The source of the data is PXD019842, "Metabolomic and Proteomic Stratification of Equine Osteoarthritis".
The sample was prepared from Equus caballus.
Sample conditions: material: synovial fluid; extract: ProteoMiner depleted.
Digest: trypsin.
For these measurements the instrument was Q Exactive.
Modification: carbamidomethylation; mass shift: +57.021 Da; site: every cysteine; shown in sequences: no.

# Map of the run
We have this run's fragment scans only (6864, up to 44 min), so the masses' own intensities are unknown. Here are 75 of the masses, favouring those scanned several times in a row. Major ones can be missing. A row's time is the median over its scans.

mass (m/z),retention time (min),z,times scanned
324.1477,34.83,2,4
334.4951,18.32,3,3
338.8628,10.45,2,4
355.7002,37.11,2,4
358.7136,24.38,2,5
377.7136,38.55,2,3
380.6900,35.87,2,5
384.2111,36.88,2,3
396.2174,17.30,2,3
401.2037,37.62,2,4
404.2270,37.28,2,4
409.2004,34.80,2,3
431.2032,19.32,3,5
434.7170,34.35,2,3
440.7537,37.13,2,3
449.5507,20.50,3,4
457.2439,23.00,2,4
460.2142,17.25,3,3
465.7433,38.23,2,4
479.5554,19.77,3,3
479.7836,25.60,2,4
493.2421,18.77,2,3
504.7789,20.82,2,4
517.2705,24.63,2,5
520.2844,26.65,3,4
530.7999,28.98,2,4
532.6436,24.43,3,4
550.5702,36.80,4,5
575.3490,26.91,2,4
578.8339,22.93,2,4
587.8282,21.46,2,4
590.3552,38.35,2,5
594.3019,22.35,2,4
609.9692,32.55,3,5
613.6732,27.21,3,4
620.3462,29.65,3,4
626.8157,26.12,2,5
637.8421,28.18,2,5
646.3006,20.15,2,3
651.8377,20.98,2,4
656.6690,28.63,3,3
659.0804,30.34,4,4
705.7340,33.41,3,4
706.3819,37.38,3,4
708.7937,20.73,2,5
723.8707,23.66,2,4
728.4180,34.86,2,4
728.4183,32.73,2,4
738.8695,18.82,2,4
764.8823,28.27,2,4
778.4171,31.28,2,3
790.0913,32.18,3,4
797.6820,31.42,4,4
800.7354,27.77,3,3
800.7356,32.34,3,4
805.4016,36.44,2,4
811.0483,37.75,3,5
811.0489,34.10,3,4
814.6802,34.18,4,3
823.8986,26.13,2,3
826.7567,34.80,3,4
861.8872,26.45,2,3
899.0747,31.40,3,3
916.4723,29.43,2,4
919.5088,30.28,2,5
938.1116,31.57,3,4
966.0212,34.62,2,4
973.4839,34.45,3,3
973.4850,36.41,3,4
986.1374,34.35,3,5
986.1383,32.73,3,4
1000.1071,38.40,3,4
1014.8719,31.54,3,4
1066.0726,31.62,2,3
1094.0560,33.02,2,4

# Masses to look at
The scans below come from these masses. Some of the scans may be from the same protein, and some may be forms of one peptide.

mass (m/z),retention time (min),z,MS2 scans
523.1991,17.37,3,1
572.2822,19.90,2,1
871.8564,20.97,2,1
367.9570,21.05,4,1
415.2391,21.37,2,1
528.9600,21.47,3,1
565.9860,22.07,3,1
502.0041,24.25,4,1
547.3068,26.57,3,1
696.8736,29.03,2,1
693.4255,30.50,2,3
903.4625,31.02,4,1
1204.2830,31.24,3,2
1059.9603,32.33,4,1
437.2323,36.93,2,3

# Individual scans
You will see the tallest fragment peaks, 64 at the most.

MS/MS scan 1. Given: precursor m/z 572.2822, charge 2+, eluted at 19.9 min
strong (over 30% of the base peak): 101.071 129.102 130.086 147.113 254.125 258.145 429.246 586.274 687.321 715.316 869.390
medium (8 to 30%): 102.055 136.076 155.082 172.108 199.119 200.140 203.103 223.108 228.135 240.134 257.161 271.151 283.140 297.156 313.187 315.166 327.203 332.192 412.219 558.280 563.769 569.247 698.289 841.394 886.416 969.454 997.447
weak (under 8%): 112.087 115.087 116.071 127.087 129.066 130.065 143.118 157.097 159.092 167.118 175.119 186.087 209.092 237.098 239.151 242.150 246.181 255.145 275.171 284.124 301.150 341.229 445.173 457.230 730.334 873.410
Best candidate: NRWEEPGQK [99%]
Assigned peaks: b5+ = 715.316; y1-H2O+ = 129.102; y1+ = 147.113; a5+ = 687.321; y1-NH3+ = 130.086; y4+ = 429.246; b4+ = 586.274; b2-NH3+ = 254.125; immonium Q = 101.071; b7+ = 869.390; y2-NH3+ = 258.145; int PGQ = 283.140; b2+ = 271.151; y4-NH3+ = 412.219; y2-H2O+ = 257.161; a8+ = 969.454; a7+ = 841.394; precursor-NH3++ = 563.769; a4+ = 558.280; b8+ = 997.447; y3+ = 332.192; int PG = 155.082; immonium E = 102.055; b5-NH3+ = 698.289; b4-NH3+ = 569.247; y3-NH3+ = 315.166; immonium W = 159.092; b3+ = 457.230; int EPG = 284.124; int PG-CO = 127.087; y2+ = 275.171; immonium R-NH3 = 112.087; int GQ = 186.087; int WEE = 445.173; y7+ = 873.410

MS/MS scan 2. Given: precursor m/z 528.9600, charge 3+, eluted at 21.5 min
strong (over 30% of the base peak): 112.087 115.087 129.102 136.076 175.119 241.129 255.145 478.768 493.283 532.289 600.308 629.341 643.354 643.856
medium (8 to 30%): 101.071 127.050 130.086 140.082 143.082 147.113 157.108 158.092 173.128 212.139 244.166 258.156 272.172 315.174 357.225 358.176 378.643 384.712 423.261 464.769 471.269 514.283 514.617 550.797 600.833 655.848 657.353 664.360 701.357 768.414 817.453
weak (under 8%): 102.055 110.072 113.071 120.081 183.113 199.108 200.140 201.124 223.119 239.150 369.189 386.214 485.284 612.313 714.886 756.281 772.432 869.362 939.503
Best candidate: TRQVDTVRPPYPR [99%]
Assigned peaks: y5+ = 629.341; y8++ = 493.283; b5+ = 600.308; immonium Y = 136.076; b8++ = 478.768; y1+ = 175.119; y2-NH3+ = 255.145; immonium R-NH3 = 112.087; b2-NH3+ = 241.129; y4+ = 532.289; y11++ = 664.360; immonium Q = 101.071; y5++ = 315.174; b6+ = 701.357; b2+ = 258.156; b11++ = 657.353; y2+ = 272.172; int TV-CO = 173.128; y11-NH3++ = 655.848; y1-NH3+ = 158.092; y9++ = 550.797; y6-NH3+ = 768.414; int TVR = 357.225; y1-H2O+ = 157.108; y6-NH3++ = 384.712; int PPY = 358.176; b3-NH3+ = 369.189; y5-NH3+ = 612.313; int TV-H2O = 183.113; b8-NH3+ = 939.503; b4+ = 485.284; int TV = 201.124; b3+ = 386.214

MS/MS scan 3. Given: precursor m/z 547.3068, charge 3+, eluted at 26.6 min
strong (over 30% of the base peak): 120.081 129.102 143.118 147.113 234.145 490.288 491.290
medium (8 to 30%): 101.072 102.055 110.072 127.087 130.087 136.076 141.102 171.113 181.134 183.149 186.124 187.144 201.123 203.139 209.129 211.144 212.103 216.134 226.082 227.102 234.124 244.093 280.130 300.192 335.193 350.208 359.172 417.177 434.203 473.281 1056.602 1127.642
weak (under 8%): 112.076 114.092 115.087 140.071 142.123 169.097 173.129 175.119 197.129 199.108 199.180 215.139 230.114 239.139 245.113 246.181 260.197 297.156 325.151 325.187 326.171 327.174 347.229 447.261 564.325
Best candidate: GIENVADEVRPLISK [90%]
Assigned peaks: a2+ = 143.118; y1-H2O+ = 129.102; y1+ = 147.113; y2+ = 234.145; b2+ = 171.113; y1-NH3+ = 130.087; immonium E = 102.055; y10+ = 1127.642; y2-H2O+ = 216.134; y9+ = 1056.602; y3+ = 347.229; y10++ = 564.325

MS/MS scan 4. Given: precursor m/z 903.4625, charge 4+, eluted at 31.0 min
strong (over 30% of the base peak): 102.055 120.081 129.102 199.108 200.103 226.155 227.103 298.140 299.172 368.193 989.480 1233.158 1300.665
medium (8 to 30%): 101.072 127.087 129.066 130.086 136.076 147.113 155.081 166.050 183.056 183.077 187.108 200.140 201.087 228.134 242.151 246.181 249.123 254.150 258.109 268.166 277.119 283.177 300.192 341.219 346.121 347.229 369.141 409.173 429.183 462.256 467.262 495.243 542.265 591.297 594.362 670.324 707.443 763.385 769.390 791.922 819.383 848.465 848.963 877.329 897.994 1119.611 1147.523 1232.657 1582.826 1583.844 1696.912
Best candidate: AQVSVFEEGAEPEAMLQVLGPKPTLPEATEDTVK [90%]
Assigned peaks: b2+ = 200.103; int AEP = 298.140; immonium F = 120.081; y1-H2O+ = 129.102; y23++ isotope = 1233.158; immonium E = 102.055; y9+ = 989.480; y12+ = 1300.665; b3+ = 299.172; b4-H2O+ = 368.193; y23++ = 1232.657; y1+ = 147.113; int LQV = 341.219; immonium Q = 101.072; b2-NH3+ = 183.077; int GPK = 283.177; int PEAMLQ = 670.324; y9++ = 495.243; int PEAM = 429.183; y21++ = 1119.611; b5-H2O+ = 467.262; int LGP = 268.166; y7+ = 763.385; y15+ = 1582.826; y3+ = 347.229; y16++ isotope = 848.963; int EGA = 258.109; y2+ = 246.181; y1-NH3+ = 130.086; y17++ = 897.994; int PEAML = 542.265; y15++ = 791.922; y16++ = 848.465; y4+ = 462.256; y5+ = 591.297; b11+ = 1147.523

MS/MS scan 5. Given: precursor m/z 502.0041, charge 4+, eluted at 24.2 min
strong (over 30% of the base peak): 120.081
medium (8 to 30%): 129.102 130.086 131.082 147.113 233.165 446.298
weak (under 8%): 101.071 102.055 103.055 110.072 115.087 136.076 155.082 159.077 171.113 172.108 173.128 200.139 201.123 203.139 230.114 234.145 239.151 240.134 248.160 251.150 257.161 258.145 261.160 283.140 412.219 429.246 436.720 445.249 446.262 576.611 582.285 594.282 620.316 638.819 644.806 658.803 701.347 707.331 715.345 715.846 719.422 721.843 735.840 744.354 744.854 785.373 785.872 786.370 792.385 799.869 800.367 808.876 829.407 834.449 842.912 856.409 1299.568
Best candidate: FLSAATDRNRWEEPGQK [90%]
Assigned peaks: immonium F = 120.081; y1-H2O+ = 129.102; a2+ = 233.165; y1-NH3+ = 130.086; y1+ = 147.113; int SA-CO = 131.082; int SA = 159.077; y4+ = 429.246; immonium Q = 101.071; y15+++ = 582.285; y2-NH3+ = 258.145; int PGQ = 283.140; immonium E = 102.055; b2+ = 261.160; b12-NH3++ = 715.846; y4-NH3+ = 412.219; int LS = 201.123; int LS-CO = 173.128; y2-H2O+ = 257.161; int SAA = 230.114; y14++ = 829.407; int PG = 155.082; y13-NH3++ = 785.373

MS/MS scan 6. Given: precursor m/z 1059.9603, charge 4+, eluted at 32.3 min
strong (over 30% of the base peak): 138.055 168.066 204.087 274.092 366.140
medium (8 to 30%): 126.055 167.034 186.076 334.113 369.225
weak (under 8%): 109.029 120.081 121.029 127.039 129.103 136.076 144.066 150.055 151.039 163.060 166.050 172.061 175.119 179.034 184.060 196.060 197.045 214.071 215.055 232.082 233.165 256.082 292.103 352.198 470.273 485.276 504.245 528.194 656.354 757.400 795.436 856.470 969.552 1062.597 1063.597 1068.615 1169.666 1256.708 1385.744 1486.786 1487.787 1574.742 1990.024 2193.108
Best candidate: FIN[Glycan:HexNAc5Hex4NeuAc2]ETESTVIVTWTPPR selected as M+1 [90%]
Assigned peaks: HexNAc fragment = 138.055; HexNAc = 204.087; HexNAc-2H2O = 168.066; NeuAc-H2O = 274.092; HexHexNAc = 366.140; HexNAc-H2O = 186.076; y3+ = 369.225; NeuAc = 292.103; HexNAc fragment = 144.066; y6+ = 757.400; Y1+ = 2193.108; y8+ = 969.552; y4+ = 470.273; y5+ = 656.354; y7+ = 856.470; immonium F = 120.081; y1+ = 175.119; y11+ = 1256.708; Hex2HexNAc = 528.194; y13+ isotope = 1487.787; y8++ = 485.276; y9+ = 1068.615; y3-NH3+ = 352.198; y10+ = 1169.666; a2+ = 233.165; y12+ = 1385.744; Y0+ = 1990.024; y13+ = 1486.786; b4+ = 504.245

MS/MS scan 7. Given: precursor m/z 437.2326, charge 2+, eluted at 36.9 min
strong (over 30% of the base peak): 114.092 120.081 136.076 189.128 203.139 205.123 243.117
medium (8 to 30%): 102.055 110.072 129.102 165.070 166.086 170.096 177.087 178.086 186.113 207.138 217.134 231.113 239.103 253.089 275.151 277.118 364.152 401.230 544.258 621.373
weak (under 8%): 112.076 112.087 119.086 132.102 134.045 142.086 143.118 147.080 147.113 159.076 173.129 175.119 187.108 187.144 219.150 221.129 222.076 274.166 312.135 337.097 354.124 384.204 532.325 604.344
Best candidate: no confident match

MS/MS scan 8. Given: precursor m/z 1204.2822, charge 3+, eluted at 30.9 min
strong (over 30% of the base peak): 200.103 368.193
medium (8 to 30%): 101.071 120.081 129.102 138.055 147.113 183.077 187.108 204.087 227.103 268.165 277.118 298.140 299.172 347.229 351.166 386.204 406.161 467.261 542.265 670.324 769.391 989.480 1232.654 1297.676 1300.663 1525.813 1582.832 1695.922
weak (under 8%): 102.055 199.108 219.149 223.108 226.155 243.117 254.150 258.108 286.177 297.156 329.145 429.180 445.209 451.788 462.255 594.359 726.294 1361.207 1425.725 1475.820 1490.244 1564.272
Same neutral mass as scan 4, in a different charge state and at about the same time. The peaks in common include scan 4's b3+, y1+, y3+, y4+, y9+, y12+, y15+ and y23++.
Best candidate: AQVSVFEEGAEPEAMLQVLGPKPTLPEATEDTVK [90%]
Assigned peaks: b2+ = 200.103; b4-H2O+ = 368.193; y9+ = 989.480; b3+ = 299.172; y23++ = 1232.654; b2-NH3+ = 183.077; int AEP = 298.140; immonium F = 120.081; y12+ = 1300.663; y15+ = 1582.832; int PEAMLQ = 670.324; y1-H2O+ = 129.102; int EP = 227.103; int FE = 277.118; b5-H2O+ = 467.261; int LGP = 268.165; b4+ = 386.204; y16+ = 1695.922; y3+ = 347.229; int VS = 187.108; y14+ = 1525.813; immonium Q = 101.071; int PEAML = 542.265; y1+ = 147.113; int FEE = 406.161; int PEAM = 429.180; y26++ = 1361.207; y4+ = 462.255; int PK = 226.155; y28++ = 1490.244; int EAML = 445.209; immonium E = 102.055; y27++ = 1425.725; int EGA = 258.108; int VSV = 286.177; int PT = 199.108

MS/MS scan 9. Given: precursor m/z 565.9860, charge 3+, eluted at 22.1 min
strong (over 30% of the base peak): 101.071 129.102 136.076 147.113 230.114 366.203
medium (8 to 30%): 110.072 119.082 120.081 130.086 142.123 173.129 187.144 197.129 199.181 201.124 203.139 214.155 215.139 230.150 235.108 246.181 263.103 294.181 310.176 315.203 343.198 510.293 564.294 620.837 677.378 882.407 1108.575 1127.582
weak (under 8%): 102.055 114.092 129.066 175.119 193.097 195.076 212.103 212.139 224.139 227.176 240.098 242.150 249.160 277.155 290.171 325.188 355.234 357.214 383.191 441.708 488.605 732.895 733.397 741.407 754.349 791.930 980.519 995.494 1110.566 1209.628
Best candidate: ITQLLPREQNEQVK [99%]
Assigned peaks: y1-H2O+ = 129.102; y1+ = 147.113; immonium Q = 101.071; a2+ = 187.144; y1-NH3+ = 130.086; y9++ = 564.294; y2+ = 246.181; b2-H2O+ = 197.129; b3+ = 343.198; y11++ = 677.378; y9+ = 1127.582; y10++ = 620.837; b2+ = 215.139; a3+ = 315.203; int PREQNE = 754.349; y13++ = 791.930; b3-H2O+ = 325.188; y12++ = 741.407; y3-NH3+ = 357.214; immonium E = 102.055; y12-NH3++ isotope = 733.397; int QLL = 355.234; y12-NH3++ = 732.895

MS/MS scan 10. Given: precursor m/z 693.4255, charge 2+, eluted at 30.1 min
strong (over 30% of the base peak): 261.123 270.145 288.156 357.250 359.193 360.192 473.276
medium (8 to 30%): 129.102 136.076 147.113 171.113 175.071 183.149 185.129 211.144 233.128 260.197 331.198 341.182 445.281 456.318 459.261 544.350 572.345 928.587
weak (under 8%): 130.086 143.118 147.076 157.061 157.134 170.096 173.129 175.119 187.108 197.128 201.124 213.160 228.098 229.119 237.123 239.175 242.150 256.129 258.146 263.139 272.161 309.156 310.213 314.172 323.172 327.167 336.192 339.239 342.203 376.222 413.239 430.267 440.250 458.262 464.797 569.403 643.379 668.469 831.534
Best candidate: SSLAVPYVIVPLK [99%]
Assigned peaks: int VPY = 360.192; b3-H2O+ = 270.145; y3+ = 357.250; b3+ = 288.156; int PYVI = 473.276; int PY = 261.123; b4+ = 359.193; int PY-CO = 233.128; y8+ = 928.587; int PYVIV = 572.345; y1+ = 147.113; y4+ = 456.318; int LA = 185.129; b4-H2O+ = 341.182; int PL-CO = 183.149; b2+ = 175.071; y1-H2O+ = 129.102; int VPYV = 459.261; int PL = 211.144; a4+ = 331.198; int AV = 171.113; y2+ = 260.197; immonium Y = 136.076; int SL = 201.124; int SLA = 272.161; a2+ = 147.076; int VI = 213.160; int AV-CO = 143.118; y5+ = 569.403; b2-H2O+ = 157.061; int VP = 197.128; y1-NH3+ = 130.086; y6+ = 668.469; int LA-CO = 157.134; int SL-CO = 173.129; a5+ = 430.267; int YV = 263.139; y8++ = 464.797; b5-H2O+ = 440.250; int YVI = 376.222; y3-H2O+ = 339.239; b5+ = 458.262; y7+ = 831.534; int IVP = 310.213

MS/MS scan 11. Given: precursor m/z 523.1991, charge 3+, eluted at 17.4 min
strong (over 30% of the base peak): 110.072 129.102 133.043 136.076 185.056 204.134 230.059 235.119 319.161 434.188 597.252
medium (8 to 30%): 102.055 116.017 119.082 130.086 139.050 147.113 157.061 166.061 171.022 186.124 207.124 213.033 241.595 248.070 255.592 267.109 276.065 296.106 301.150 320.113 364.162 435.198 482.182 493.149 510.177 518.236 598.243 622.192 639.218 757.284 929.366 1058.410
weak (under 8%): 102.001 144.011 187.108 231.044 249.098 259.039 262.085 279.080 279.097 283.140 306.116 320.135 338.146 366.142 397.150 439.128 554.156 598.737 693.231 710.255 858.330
Best candidate: CDPHEATCYDDGK [99%]
Assigned peaks: y2+ = 204.134; a1+ = 133.043; int PH = 235.119; immonium Y = 136.076; immonium H = 110.072; y1-H2O+ = 129.102; y3+ = 319.161; y4+ = 434.188; y5+ = 597.252; int PH-CO = 207.124; b2+ = 276.065; y1+ = 147.113; y1-NH3+ = 130.086; int PHE = 364.162; immonium E = 102.055; int PHEA = 435.198; y2-H2O+ = 186.124; b5++ = 320.113; y6+ = 757.284; int HE = 267.109; b4+ = 510.177; y10++ = 598.243; y9+ = 1058.410; a2+ = 248.070; y8+ = 929.366; y3-H2O+ = 301.150; b4++ = 255.592; a4+ = 482.182; b5+ = 639.218; y7+ = 858.330; b6+ = 710.255; int CYD = 439.128; int HEA-H2O = 320.135; int YD = 279.097; y2-NH3+ = 187.108; int TC = 262.085; int CYDD = 554.156; int HEA = 338.146; int HE-H2O = 249.098; b7-H2O++ = 397.150

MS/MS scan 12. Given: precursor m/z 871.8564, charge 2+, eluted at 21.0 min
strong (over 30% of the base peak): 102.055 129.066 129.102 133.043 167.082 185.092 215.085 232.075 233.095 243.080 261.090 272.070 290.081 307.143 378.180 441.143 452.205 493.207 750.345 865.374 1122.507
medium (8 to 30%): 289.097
Best candidate: EMECAGTVDGSIDACK [90%]
Assigned peaks: y2+ = 307.143; a2+ = 233.095; y3+ = 378.180; y4+ = 493.207; b2+ = 261.090; y8+ = 865.374; b2-H2O+ = 243.080; a1+ = 102.055; int AG = 129.066; y7+ = 750.345; immonium C(cam) = 133.043; y11+ = 1122.507; int EC-H2O = 272.070; int EC = 290.081; int CA = 232.075; y1-H2O+ = 129.102; int CAG = 289.097

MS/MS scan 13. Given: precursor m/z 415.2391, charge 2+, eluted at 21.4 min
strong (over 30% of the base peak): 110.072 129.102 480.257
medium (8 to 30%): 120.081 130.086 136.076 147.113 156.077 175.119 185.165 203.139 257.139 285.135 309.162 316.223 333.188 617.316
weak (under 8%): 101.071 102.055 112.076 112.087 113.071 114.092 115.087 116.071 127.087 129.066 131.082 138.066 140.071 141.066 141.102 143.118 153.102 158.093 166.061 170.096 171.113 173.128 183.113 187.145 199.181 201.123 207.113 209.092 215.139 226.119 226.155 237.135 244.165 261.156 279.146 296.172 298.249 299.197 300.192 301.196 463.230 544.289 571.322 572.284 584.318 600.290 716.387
Best candidate: IVHFGTR [99%]
Assigned peaks: immonium H = 110.072; y4+ = 480.257; immonium F = 120.081; y5++ = 309.162; y1+ = 175.119; y5+ = 617.316; y3+ = 333.188; int HF = 285.135; a2+ = 185.165; int HF-CO = 257.139; y1-NH3+ = 158.093; immonium R-NH3 = 112.087; int VH = 237.135; y4-NH3+ = 463.230; y5-NH3+ = 600.290; y6+ = 716.387

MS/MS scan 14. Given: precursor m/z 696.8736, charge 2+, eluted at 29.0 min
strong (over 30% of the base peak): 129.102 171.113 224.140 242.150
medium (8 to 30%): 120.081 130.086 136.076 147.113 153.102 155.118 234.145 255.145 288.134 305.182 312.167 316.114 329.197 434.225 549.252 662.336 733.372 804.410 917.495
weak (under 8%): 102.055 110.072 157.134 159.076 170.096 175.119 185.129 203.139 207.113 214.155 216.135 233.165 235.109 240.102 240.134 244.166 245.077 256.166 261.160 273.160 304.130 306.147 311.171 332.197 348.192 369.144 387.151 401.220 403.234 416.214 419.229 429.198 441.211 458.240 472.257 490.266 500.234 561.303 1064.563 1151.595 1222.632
Best candidate: KSM[Oxidation]LLAAQQVCK [90%]
Assigned peaks: y1-H2O+ = 129.102; y7+ = 804.410; y6+ = 733.372; y1+ = 147.113; y8+ = 917.495; y1-NH3+ = 130.086; y5+ = 662.336; b2+ = 216.135

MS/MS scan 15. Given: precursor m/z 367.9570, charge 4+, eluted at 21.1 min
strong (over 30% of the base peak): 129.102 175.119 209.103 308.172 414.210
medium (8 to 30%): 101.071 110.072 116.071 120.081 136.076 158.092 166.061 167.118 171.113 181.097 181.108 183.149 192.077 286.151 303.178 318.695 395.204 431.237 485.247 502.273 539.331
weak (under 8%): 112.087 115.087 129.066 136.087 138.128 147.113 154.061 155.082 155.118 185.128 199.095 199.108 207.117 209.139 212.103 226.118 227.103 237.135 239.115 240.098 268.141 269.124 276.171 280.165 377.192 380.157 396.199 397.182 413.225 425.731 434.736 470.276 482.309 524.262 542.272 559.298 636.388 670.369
Best candidate: AHVSFKPTVAQQR [99%]
Assigned peaks: b2+ = 209.103; y3-NH3+ = 414.210; b3+ = 308.172; y1+ = 175.119; y2+ = 303.178; y3+ = 431.237; immonium H = 110.072; a2+ = 181.108; y2-NH3+ = 286.151; int PT-H2O = 181.097; y1-NH3+ = 158.092; y4+ = 502.273; immonium F = 120.081; immonium Q = 101.071; y4-NH3+ = 485.247; int VA = 171.113; b4+ = 395.204; int PT = 199.108; b5-H2O+ = 524.262; int HV = 237.135; b4-H2O+ = 377.192; int HV-CO = 209.139; immonium R-NH3 = 112.087; b8-H2O++ = 425.731; b8++ = 434.736; b5+ = 542.272; y3-H2O+ = 413.225; int FK = 276.171; b6+ = 670.369

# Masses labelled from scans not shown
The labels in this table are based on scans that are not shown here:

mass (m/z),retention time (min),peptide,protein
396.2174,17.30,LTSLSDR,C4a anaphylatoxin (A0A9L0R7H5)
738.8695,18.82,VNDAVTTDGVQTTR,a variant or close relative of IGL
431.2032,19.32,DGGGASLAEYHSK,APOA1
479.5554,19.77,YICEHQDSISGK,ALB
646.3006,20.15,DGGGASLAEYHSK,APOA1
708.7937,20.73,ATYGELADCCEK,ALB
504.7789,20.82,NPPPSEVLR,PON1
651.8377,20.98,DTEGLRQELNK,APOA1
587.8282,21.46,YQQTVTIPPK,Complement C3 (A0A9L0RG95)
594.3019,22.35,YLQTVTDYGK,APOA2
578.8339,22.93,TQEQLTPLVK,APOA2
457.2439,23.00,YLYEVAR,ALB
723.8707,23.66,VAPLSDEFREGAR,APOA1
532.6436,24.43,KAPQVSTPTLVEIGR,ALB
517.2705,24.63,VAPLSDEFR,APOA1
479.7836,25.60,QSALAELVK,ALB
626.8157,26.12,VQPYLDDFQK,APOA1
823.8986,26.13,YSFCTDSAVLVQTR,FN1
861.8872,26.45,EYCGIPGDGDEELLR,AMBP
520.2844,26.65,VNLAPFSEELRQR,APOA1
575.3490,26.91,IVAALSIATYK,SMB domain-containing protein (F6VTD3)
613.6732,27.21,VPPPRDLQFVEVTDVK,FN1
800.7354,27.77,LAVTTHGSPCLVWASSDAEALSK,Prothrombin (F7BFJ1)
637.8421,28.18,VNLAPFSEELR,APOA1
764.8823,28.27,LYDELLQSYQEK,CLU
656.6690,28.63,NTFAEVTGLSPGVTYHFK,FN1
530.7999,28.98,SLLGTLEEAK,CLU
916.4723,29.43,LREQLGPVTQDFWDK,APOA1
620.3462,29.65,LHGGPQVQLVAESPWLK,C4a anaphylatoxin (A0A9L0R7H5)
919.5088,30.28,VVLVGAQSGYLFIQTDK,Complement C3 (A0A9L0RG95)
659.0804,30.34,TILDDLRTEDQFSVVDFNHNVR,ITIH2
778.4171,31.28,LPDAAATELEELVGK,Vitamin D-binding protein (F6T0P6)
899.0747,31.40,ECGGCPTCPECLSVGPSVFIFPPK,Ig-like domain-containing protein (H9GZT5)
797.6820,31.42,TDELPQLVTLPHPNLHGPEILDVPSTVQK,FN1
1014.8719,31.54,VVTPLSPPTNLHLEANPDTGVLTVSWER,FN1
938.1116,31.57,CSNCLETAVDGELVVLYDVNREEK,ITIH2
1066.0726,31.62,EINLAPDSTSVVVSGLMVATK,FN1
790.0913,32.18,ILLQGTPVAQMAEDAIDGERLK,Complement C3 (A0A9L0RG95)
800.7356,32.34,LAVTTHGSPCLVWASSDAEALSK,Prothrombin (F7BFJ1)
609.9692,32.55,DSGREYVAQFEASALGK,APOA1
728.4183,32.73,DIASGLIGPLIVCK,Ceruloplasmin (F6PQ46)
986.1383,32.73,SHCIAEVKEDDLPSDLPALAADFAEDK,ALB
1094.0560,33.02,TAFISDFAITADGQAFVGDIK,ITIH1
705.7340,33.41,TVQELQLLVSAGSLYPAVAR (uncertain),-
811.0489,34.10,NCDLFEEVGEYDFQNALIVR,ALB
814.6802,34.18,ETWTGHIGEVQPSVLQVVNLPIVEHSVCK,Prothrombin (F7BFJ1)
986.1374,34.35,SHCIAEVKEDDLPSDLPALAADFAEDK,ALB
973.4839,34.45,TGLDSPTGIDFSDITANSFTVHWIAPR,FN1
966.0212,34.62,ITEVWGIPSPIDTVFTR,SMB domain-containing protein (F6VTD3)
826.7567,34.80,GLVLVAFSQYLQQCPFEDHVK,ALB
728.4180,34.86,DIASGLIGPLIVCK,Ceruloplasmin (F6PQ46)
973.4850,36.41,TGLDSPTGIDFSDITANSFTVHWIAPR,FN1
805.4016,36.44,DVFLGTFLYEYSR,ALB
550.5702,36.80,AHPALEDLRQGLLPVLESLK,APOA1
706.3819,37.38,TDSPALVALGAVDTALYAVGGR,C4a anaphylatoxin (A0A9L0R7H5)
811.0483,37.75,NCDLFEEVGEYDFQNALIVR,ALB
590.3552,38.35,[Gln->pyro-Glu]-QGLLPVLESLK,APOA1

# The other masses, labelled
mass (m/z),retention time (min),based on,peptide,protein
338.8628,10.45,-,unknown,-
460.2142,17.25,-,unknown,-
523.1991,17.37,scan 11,CDPHEATCYDDGK,FN1
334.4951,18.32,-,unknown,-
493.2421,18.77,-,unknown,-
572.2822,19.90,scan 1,NRWEEPGQK,Complement C3 (A0A9L0RG95)
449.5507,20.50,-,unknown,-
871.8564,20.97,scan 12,EMECAGTVDGSIDACK,CFI
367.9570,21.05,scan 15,AHVSFKPTVAQQR,ITIH2
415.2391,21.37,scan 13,IVHFGTR,Complement C5 (A0A9L0RMF3)
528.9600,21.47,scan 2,TRQVDTVRPPYPR,VTN
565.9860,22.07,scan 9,ITQLLPREQNEQVK,APOB
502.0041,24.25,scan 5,FLSAATDRNRWEEPGQK,Complement C3 (A0A9L0RG95)
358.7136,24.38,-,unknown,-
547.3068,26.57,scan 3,GIENVADEVRPLISK,VCAN
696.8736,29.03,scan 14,KSM[Oxidation]LLAAQQVCK,TFAP2C
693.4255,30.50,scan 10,SSLAVPYVIVPLK,Complement C3 (A0A9L0RG95)
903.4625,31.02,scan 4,AQVSVFEEGAEPEAMLQVLGPKPTLPEATEDTVK,GSN
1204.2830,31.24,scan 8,AQVSVFEEGAEPEAMLQVLGPKPTLPEATEDTVK,GSN
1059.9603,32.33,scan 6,FIN[Glycan:HexNAc5Hex4NeuAc2]ETESTVIVTWTPPR selected as M+1,FN1
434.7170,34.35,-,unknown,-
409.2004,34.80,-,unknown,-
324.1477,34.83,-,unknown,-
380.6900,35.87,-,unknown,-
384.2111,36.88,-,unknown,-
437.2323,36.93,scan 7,unknown,-
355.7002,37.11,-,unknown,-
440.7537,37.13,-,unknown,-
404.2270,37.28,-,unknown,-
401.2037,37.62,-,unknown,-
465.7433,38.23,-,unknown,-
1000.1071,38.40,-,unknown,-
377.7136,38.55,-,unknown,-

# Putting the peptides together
- Scans 1, 5 and 10: 3 peptides of Complement C3 (C3, A0A9L0RG95). These scans cover residues 965-977 and 1283-1299 of its 1736 residues.
- Scans 6 and 11: 2 peptides of Fibronectin (FN1, Q28377). These scans cover residues 1005-1021 and 2379-2391 of its 2477 residues.